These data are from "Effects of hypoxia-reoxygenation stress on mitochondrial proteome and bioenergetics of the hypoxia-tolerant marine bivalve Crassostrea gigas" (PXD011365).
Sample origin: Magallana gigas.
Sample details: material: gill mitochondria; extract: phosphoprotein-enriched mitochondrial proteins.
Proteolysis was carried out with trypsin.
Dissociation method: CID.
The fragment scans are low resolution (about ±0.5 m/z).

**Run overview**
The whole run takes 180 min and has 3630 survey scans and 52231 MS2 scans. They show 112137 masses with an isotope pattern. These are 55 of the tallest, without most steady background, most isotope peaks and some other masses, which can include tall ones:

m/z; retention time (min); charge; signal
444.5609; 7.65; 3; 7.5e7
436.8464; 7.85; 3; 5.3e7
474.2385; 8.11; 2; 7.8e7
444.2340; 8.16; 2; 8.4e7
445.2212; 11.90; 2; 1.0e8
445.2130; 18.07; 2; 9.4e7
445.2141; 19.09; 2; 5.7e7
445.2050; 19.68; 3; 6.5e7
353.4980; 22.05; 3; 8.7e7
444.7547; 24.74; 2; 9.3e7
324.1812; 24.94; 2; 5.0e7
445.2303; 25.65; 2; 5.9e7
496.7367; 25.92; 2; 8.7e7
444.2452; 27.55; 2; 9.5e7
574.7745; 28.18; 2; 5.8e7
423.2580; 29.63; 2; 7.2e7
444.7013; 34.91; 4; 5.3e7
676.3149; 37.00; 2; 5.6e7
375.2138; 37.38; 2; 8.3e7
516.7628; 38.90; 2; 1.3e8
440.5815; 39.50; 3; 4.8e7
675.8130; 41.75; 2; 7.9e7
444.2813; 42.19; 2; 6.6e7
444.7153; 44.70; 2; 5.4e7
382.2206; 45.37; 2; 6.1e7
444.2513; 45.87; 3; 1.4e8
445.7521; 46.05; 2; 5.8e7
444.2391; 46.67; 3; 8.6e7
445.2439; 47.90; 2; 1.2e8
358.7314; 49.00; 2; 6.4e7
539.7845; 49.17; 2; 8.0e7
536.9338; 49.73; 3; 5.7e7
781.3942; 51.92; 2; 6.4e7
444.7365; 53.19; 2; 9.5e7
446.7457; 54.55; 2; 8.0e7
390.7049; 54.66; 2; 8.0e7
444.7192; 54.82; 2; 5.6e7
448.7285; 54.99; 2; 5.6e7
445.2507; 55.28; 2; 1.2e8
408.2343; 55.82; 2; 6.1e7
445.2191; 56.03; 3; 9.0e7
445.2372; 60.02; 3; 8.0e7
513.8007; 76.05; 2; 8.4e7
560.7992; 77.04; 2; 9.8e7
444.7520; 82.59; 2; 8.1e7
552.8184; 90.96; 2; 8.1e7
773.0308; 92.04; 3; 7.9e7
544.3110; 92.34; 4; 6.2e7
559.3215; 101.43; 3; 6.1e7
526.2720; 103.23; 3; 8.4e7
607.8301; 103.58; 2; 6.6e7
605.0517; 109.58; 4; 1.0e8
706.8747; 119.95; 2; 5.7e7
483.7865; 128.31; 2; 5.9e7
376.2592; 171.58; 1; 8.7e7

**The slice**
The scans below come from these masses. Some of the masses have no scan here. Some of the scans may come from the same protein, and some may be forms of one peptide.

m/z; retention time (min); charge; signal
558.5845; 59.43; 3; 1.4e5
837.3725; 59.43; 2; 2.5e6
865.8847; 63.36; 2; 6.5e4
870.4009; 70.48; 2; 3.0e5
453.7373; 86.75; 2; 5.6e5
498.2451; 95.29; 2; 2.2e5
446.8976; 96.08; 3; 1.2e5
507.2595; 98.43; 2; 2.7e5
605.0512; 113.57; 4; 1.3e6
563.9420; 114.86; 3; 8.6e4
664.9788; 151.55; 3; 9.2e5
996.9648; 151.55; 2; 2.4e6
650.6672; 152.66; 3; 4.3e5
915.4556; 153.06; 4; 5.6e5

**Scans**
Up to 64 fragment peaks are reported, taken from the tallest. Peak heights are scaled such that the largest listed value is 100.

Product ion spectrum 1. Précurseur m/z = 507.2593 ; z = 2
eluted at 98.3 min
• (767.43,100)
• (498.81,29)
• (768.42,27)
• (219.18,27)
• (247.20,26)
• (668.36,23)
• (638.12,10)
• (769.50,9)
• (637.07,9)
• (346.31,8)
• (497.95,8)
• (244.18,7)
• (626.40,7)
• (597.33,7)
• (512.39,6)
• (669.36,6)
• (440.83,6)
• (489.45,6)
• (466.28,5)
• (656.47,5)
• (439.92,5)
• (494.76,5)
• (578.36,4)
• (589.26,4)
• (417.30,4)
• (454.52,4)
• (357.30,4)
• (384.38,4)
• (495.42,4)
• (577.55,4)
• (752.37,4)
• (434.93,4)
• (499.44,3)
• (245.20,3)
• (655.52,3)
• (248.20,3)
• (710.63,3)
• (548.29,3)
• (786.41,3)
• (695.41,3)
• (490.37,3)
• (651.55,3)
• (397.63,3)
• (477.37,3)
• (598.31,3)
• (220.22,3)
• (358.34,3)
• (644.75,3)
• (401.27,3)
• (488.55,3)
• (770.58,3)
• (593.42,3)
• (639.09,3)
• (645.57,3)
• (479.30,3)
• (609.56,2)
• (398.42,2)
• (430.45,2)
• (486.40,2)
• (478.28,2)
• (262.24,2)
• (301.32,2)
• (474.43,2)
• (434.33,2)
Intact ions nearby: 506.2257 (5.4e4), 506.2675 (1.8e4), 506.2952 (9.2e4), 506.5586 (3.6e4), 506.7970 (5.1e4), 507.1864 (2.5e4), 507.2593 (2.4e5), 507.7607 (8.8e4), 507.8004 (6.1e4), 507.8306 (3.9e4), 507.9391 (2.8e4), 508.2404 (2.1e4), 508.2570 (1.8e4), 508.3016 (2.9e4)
Annotation: y7 at 767.43; y7 13C at 768.42; a2 at 219.18; b2 at 247.20; y6 at 668.36; b3 at 346.31; y2-H2O at 244.18; y5 at 597.33; y6 13C at 669.36; y4 at 466.28; b4 at 417.30; b7 at 752.37; b5 at 548.29; b6 at 695.41; y5 13C at 598.31; y2 at 262.24
Rank 1: FVVAMFGDK (prob. 0.99)
Source protein: Peptidyl-prolyl cis-trans isomerase (A0A8W8IB78, Magallana gigas)

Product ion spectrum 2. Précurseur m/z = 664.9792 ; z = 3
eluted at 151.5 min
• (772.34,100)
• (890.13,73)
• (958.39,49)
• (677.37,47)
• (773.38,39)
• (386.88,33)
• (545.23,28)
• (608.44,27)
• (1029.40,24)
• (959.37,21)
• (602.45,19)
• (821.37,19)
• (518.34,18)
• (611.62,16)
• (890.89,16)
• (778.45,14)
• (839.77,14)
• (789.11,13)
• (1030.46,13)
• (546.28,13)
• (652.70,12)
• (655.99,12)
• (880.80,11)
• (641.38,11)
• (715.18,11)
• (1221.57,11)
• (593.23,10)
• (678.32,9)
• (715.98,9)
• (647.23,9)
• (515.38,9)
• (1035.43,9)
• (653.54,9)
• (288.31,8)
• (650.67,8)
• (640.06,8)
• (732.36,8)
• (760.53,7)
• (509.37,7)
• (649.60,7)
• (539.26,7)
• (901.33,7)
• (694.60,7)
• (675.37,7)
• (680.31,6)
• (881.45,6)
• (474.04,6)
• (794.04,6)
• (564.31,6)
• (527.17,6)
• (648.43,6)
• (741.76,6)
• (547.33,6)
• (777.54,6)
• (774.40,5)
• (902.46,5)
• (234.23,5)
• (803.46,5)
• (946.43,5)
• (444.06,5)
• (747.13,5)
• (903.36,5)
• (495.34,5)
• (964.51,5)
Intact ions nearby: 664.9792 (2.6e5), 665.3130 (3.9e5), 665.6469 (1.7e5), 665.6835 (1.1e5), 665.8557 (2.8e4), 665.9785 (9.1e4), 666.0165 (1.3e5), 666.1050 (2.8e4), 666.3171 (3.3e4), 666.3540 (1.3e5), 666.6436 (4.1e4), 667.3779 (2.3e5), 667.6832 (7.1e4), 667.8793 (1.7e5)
Annotation: y6 at 772.34; y15²⁺ at 890.13; y8 at 958.39; b6 at 677.37; y6 13C at 773.38; y6²⁺ at 386.88; y10²⁺ at 608.44; y9 at 1029.40; y8 13C at 959.37; b11-H2O²⁺ at 602.45; b9²⁺ at 518.34; b11²⁺ at 611.62; b7 at 778.45; y14²⁺ at 839.77; y13²⁺ at 789.11; y9 13C at 1030.46; b15²⁺ or y15-H2O²⁺ at 880.80; y12²⁺ at 715.18; b11 at 1221.57; b6 13C at 678.32; y9²⁺ at 515.38; b9 at 1035.43; b13-H2O²⁺ at 732.36; b9-H2O²⁺ at 509.37; y7 at 901.33; y5 at 675.37; b5 at 564.31; y2 at 234.23; b8-H2O at 946.43; b8 at 964.51
Rank 1: DVTTFLTWAGEPYYDSK (prob. 0.99)
Source protein: Cytochrome c1, heme protein, mitochondrial (CGI_10007734, K1QDZ5, Magallana gigas)

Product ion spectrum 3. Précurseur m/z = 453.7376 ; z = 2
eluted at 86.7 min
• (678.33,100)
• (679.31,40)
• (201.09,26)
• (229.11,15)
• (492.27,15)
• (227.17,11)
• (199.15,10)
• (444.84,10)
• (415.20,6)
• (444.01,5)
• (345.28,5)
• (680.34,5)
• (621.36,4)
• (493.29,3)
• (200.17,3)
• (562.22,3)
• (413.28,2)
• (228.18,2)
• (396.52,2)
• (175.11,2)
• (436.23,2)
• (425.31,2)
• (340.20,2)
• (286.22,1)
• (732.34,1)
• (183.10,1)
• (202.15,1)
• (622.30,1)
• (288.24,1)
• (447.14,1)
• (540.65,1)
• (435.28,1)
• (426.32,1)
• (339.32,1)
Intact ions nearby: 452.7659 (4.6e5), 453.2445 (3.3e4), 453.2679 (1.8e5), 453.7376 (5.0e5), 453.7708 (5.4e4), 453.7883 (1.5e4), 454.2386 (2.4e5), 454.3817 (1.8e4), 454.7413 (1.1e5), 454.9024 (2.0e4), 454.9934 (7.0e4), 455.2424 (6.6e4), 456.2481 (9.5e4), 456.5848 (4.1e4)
Annotation: y6 at 678.33; y6 13C at 679.31; a2 at 201.09; b2 at 229.11; y4 at 492.27; parent-H2O²⁺ at 444.84; b4 at 415.20; y3 at 345.28; y5 at 621.36; y4 13C at 493.29; b5 at 562.22; y1 at 175.11; b7 at 732.34; y5 13C at 622.30; y2 at 288.24
Rank 1: DIGEFGIR (prob. 0.99)
Source protein: 3-hydroxyacyl-CoA dehydrogenase type-2 (A0A8W8LL77, Magallana gigas)

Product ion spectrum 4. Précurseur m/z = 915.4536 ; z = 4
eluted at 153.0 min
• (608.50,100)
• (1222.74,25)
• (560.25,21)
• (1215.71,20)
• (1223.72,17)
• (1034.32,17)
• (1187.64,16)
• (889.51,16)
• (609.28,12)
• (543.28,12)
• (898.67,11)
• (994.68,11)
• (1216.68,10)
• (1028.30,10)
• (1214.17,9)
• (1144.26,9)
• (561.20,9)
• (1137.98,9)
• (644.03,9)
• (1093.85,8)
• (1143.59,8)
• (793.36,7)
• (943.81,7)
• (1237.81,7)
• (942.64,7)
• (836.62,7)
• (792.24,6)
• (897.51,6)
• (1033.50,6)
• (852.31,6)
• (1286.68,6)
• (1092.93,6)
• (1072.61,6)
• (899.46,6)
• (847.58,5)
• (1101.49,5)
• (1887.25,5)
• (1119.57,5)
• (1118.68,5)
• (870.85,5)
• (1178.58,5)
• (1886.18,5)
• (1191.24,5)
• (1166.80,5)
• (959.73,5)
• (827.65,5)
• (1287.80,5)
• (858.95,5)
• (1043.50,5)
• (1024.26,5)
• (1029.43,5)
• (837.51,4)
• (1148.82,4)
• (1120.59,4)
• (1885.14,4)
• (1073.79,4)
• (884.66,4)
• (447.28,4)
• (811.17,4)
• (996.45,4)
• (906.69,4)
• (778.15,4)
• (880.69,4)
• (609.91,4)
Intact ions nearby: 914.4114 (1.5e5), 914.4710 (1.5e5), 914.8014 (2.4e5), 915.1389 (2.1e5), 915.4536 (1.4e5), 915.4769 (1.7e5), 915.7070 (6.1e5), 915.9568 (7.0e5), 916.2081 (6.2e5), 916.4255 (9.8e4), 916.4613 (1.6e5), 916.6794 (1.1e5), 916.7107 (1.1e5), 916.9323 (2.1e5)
Annotation: y11²⁺ at 608.50; b23²⁺ at 1222.74; b5 at 560.25; y11 at 1215.71; y8-NH3 at 889.51; y5 at 543.28; b18²⁺ at 994.68; y11 13C at 1216.68; b5 13C at 561.20; b21²⁺ at 1137.98; y12²⁺ at 644.03; y7 at 793.36; y16²⁺ at 836.62; y12 at 1286.68; y21²⁺ at 1092.93; b10 at 1119.57; y10 at 1118.68; y12 13C at 1287.80; b10 13C at 1120.59; b4 at 447.28
Rank 1: LFDAIPSPYDNQIQAENANN(+0.98)GVAPPDLSYVVLGR (prob. 0.65) or LFDAIPSPYDNQIQAENAN(+0.98)NGVAPPDLSYVVLGR (prob. 0.10) or LFDAIPSPYDNQIQAEN(+0.98)ANNGVAPPDLSYVVLGR (prob. 0.05) or anything else (prob. 0.20)
Source protein: Cytochrome c1, heme protein, mitochondrial (CGI_10007734, K1QDZ5, Magallana gigas), if the peptide is right

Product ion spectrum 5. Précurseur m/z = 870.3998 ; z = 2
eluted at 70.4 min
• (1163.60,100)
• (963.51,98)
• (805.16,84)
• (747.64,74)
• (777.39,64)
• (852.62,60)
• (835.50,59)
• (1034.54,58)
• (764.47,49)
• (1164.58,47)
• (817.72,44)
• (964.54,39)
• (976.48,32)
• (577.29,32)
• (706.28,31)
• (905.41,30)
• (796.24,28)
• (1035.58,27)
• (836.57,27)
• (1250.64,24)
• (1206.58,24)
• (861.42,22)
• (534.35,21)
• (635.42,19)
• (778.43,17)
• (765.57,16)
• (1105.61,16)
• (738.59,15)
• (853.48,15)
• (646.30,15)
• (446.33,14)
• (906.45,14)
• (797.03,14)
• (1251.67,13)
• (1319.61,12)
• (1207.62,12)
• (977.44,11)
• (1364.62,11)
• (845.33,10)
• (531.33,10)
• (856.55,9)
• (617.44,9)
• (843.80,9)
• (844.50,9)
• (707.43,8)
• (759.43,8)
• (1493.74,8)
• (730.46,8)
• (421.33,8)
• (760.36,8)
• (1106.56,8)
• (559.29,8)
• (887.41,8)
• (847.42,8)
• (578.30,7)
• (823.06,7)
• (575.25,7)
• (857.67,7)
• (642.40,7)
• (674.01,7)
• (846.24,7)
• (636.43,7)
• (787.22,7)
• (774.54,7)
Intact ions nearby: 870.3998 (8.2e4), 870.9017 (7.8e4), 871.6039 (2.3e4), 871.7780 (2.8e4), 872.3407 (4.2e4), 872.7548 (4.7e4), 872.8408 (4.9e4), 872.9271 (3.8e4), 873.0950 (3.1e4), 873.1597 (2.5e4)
Annotation: b10 at 1163.60; b8 at 963.51; b14²⁺ at 805.16; b13²⁺ at 747.64; y7 at 777.39; b7 at 835.50; b9 at 1034.54; b6 at 764.47; b10 13C at 1164.58; b8 13C at 964.54; y9 at 976.48; y5 at 577.29; y6 at 706.28; y8 at 905.41; b9 13C at 1035.58; b7 13C at 836.57; b11 at 1250.64; y11 at 1206.58; parent-H2O²⁺ at 861.42; b4 at 534.35; b5 at 635.42; y7 13C at 778.43; b6 13C at 765.57; y10 at 1105.61; y8 13C at 906.45; b11 13C at 1251.67; y12 at 1319.61; y11 13C at 1207.62; y9 13C at 977.44; b12 at 1364.62; b5-H2O at 617.44; y6 13C at 707.43; y7-H2O at 759.43; b13 at 1493.74; b3 at 421.33; y10 13C at 1106.56; y5-H2O at 559.29; y8-H2O at 887.41; y5 13C at 578.30; b5 13C at 636.43
Rank 1: KYELTEAQAESNEDL (prob. 0.99)
Source protein: Peptidyl-prolyl cis-trans isomerase (A0A8W8IB78, Magallana gigas)

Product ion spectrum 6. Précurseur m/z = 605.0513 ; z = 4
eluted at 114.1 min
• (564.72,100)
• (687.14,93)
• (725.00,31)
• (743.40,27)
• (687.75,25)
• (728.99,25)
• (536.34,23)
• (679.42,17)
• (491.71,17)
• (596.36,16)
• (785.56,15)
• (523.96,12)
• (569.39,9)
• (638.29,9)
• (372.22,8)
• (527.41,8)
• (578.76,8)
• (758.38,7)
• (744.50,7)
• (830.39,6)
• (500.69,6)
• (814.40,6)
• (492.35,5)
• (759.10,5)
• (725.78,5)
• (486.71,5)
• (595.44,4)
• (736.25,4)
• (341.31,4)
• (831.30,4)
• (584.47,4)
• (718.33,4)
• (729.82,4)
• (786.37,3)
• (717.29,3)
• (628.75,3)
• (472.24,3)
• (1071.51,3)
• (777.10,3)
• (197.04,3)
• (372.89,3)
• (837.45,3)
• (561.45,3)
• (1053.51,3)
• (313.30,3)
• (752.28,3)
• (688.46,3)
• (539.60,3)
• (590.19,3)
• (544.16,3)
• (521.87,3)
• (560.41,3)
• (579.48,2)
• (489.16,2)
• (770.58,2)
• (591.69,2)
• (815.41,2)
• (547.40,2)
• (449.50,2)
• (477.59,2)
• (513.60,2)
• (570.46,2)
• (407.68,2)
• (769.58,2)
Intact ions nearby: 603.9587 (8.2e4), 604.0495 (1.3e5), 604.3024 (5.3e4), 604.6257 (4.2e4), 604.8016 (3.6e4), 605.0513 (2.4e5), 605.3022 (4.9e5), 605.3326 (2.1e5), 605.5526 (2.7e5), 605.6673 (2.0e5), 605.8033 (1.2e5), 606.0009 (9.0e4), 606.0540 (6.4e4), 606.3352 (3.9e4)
Annotation: none
Rank 1: no peptide assigned

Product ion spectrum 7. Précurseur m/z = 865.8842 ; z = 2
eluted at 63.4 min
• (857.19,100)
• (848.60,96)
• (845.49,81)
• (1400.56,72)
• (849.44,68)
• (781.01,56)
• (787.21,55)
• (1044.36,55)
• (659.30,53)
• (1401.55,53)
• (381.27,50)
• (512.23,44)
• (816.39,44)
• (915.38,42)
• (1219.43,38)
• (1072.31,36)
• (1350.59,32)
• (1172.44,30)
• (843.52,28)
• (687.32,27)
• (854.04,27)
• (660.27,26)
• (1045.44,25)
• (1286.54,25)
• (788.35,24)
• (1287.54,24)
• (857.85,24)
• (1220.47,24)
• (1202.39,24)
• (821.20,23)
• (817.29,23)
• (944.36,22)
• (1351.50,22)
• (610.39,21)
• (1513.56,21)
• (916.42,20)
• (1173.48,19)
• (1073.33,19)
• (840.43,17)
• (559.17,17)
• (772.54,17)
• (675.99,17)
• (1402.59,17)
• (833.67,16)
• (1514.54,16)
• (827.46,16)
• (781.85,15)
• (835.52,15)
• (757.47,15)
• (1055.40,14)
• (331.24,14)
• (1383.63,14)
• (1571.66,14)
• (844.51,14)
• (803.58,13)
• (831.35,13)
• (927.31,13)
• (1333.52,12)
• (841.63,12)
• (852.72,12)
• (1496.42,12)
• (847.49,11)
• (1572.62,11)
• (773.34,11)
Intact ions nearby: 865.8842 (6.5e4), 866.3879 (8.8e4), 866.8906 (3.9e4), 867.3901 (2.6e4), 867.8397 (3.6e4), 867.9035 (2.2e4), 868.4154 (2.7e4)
Annotation: parent-H2O²⁺ at 857.19; y11 at 1400.56; y12²⁺ at 781.01; y6 at 787.21; y8 at 1044.36; y5 at 659.30; y11 13C at 1401.55; y3 at 381.27; y4 at 512.23; b6 at 816.39; y7 at 915.38; b9 at 1219.43; b8 at 1072.31; b10 at 1350.59; y9 at 1172.44; b5 at 687.32; y5 13C at 660.27; y8 13C at 1045.44; y10 at 1286.54; y6 13C at 788.35; y10 13C at 1287.54; b9 13C at 1220.47; b9-NH3 at 1202.39; b6 13C at 817.29; b7 at 944.36; b10 13C at 1351.50; b11 at 1513.56; y7 13C at 916.42; y9 13C at 1173.48; b8 13C at 1073.33; b4 at 559.17; b11 13C at 1514.54; b8-NH3 at 1055.40; b2 at 331.24; y11-NH3 at 1383.63; b7-NH3 at 927.31; b10-NH3 at 1333.52; b11-NH3 at 1496.42
Rank 1: (+57.02)-LC(+57.02)NNQEQQFMYAK (prob. 0.80) or anything else (prob. 0.20)
Source protein: Phospholipid scramblase (A0A8W8LBV4, Magallana gigas), if the peptide is right

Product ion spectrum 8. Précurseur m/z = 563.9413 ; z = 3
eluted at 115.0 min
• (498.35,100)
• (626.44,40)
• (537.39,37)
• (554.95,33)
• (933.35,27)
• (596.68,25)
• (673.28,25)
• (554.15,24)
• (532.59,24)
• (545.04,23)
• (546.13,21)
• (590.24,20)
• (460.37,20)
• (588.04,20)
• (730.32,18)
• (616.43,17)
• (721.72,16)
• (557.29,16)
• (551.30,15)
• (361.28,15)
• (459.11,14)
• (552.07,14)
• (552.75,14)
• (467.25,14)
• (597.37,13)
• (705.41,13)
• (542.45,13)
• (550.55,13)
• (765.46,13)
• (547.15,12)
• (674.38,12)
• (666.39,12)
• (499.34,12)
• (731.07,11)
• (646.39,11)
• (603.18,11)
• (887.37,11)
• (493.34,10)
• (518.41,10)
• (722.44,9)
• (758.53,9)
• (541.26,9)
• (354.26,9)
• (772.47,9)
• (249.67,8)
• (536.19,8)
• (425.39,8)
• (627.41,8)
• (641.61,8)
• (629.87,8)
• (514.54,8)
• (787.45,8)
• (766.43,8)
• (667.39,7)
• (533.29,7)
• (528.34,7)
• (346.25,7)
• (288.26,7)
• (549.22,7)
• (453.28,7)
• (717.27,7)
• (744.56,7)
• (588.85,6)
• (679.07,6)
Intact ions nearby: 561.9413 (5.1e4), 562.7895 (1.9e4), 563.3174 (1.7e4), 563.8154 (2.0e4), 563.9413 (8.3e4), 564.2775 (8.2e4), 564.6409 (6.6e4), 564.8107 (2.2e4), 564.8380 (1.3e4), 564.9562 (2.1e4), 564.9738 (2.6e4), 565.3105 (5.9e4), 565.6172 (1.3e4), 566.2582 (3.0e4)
Annotation: y4 at 498.35; y5 at 626.44; b8 at 933.35; b10²⁺ at 596.68; y11²⁺ at 673.28; b5 at 590.24; y12²⁺ at 730.32; y10²⁺ at 616.43; b4 at 459.11; b8²⁺ at 467.25; y4 13C at 499.34; y8²⁺ at 493.34; b13²⁺ at 758.53; y4²⁺ at 249.67; y5 13C at 627.41; b3 at 346.25; y2 at 288.26
Rank 1: VMDIMDNNMQPLIR (prob. 0.99)
Source protein: Phospholipid scramblase (A0A8W8LBV4, Magallana gigas)

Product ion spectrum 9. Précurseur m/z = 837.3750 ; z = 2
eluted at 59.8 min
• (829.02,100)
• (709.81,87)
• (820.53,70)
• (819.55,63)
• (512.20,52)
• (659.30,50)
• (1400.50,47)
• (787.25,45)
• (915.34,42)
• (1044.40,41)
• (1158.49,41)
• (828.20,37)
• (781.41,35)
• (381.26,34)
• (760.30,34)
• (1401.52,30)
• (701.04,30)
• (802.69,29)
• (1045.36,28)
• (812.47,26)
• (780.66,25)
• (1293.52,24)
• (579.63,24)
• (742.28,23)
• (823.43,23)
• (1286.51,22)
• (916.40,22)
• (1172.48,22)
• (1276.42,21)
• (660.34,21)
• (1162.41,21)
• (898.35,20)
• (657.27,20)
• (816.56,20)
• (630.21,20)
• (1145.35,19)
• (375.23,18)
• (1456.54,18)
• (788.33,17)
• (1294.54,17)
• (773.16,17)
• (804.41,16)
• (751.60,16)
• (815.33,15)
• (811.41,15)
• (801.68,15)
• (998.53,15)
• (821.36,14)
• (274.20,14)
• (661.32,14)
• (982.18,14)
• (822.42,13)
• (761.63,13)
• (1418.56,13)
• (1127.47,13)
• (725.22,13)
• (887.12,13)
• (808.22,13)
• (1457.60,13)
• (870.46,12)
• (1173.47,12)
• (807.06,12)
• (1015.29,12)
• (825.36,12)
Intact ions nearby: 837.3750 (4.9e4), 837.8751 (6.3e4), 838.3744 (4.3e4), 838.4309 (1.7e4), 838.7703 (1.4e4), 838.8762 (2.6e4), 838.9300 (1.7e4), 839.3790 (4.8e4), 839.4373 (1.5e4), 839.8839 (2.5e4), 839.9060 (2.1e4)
Annotation: y4 at 512.20; y5 at 659.30; y11 at 1400.50; y6 at 787.25; y7 at 915.34; y8 at 1044.40; parent-H2O²⁺ at 828.20; y3 at 381.26; y11 13C at 1401.52; y11²⁺ at 701.04; y8 13C at 1045.36; b10 at 1293.52; b6-NH3 at 742.28; y10 at 1286.51; y7 13C at 916.40; y9 at 1172.48; b10-NH3 at 1276.42; y5 13C at 660.34; b9 at 1162.41; y7-NH3 at 898.35; b5 at 630.21; b9-NH3 at 1145.35; b11 at 1456.54; y6 13C at 788.33; b10 13C at 1294.54; b2 at 274.20; b11 13C at 1457.60; y9 13C at 1173.47; b8 at 1015.29
Rank 1: LC(+57.02)NNQEQQFMYAK (prob. 0.99)
Source protein: Phospholipid scramblase (A0A8W8LBV4, Magallana gigas)

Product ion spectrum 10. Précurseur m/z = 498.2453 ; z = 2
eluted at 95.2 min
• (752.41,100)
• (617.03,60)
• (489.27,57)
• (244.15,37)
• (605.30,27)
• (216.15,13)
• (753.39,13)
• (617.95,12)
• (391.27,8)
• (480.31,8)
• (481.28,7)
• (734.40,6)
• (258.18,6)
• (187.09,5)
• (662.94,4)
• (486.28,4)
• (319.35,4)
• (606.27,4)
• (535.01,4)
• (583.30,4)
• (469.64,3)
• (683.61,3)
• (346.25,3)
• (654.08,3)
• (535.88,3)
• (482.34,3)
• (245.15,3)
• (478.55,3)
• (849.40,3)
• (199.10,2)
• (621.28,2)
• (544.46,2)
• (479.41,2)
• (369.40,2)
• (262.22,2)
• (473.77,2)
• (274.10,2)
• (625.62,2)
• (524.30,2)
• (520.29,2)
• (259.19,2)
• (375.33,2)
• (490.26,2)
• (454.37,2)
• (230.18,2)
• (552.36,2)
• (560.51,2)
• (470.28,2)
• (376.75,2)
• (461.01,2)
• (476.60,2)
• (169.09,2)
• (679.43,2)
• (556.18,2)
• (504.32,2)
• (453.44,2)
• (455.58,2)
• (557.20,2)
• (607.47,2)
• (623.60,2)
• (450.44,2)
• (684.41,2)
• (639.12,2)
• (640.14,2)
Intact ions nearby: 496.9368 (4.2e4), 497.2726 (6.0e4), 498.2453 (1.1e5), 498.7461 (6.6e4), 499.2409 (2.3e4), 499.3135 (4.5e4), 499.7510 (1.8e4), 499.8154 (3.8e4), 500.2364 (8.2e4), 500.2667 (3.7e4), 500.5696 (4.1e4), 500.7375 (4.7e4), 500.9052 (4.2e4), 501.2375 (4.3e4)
Annotation: y6 at 752.41; parent-H2O²⁺ at 489.27; b2 at 244.15; y5 at 605.30; a2 at 216.15; y6 13C at 753.39; b3 at 391.27; y4-H2O at 486.28; y5 13C at 606.27; b7 at 849.40; b5 at 621.28; y2 at 262.22; y3 at 375.33
Rank 1: GWFTEIDK (prob. 0.99)
Source protein: Cytochrome c1, heme protein, mitochondrial (CGI_10007734, K1QDZ5, Magallana gigas)

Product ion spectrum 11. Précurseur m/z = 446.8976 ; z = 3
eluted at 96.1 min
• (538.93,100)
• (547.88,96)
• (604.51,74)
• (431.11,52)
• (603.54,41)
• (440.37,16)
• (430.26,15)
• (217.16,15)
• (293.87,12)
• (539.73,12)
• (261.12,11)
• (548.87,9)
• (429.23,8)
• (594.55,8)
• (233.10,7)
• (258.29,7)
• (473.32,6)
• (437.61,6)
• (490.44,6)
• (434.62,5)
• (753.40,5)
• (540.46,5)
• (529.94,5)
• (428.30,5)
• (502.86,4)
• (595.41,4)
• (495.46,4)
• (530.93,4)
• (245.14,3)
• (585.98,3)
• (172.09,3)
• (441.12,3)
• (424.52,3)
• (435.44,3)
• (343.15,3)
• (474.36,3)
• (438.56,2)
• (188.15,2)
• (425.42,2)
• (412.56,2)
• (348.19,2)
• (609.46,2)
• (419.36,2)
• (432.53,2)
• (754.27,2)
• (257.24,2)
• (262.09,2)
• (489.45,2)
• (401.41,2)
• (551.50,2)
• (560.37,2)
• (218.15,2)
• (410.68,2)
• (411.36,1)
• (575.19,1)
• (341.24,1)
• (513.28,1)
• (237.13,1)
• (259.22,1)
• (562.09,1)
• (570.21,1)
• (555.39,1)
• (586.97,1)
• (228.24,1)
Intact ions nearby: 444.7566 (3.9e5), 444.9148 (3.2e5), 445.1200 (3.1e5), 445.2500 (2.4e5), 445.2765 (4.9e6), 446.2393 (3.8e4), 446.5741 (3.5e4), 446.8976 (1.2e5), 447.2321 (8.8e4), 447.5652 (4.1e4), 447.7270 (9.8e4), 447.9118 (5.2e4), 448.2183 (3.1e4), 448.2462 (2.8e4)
Annotation: y9-H2O²⁺ at 538.93; y9²⁺ at 547.88; y10²⁺ at 604.51; a2 at 217.16; y5²⁺ at 293.87; y8²⁺ at 490.44; b6 at 753.40; b2 at 245.14; b6 13C at 754.27
Rank 1: MIDMFDLPTKK (prob. 0.99)
Source protein: Small ribosomal subunit protein uS15m (A0A8W8J3R2, Magallana gigas)

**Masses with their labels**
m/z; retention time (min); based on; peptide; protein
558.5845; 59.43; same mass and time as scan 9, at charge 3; LC(+57.02)NNQEQQFMYAK; Phospholipid scramblase (A0A8W8LBV4)
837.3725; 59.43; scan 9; LC(+57.02)NNQEQQFMYAK; Phospholipid scramblase (A0A8W8LBV4)
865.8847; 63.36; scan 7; (+57.02)-LC(+57.02)NNQEQQFMYAK (uncertain); Phospholipid scramblase (A0A8W8LBV4), if the peptide is right
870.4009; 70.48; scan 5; KYELTEAQAESNEDL; Peptidyl-prolyl cis-trans isomerase (A0A8W8IB78)
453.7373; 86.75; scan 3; DIGEFGIR; 3-hydroxyacyl-CoA dehydrogenase type-2 (A0A8W8LL77)
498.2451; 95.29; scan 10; GWFTEIDK; Cytochrome c1, heme protein, mitochondrial (K1QDZ5)
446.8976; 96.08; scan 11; MIDMFDLPTKK; Small ribosomal subunit protein uS15m (A0A8W8J3R2)
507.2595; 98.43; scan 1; FVVAMFGDK; Peptidyl-prolyl cis-trans isomerase (A0A8W8IB78)
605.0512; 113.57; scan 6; unknown; -
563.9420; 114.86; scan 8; VMDIMDNNMQPLIR; Phospholipid scramblase (A0A8W8LBV4)
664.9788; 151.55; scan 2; DVTTFLTWAGEPYYDSK; Cytochrome c1, heme protein, mitochondrial (K1QDZ5)
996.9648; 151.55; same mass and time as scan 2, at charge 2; DVTTFLTWAGEPYYDSK; Cytochrome c1, heme protein, mitochondrial (K1QDZ5)
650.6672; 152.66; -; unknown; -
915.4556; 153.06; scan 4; LFDAIPSPYDNQIQAENANN(+0.98)GVAPPDLSYVVLGR (uncertain); Cytochrome c1, heme protein, mitochondrial (K1QDZ5), if the peptide is right

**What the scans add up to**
- Scans 1 and 5: 2 peptides of Peptidyl-prolyl cis-trans isomerase (A0A8W8IB78, Magallana gigas). These scans cover residues 69-77 and 224-238 of its 238 residues.
- Scans 2 and 10: 2 peptides of Cytochrome c1, heme protein, mitochondrial (CGI_10007734, K1QDZ5, Magallana gigas). These scans cover residues 101-108 and 270-286 of its 346 residues. Scan 4 may belong here too.
- Scans 8 and 9: 2 peptides of Phospholipid scramblase (A0A8W8LBV4, Magallana gigas). These scans cover residues 71-83 and 101-114 of its 250 residues. Scan 7 may belong here too.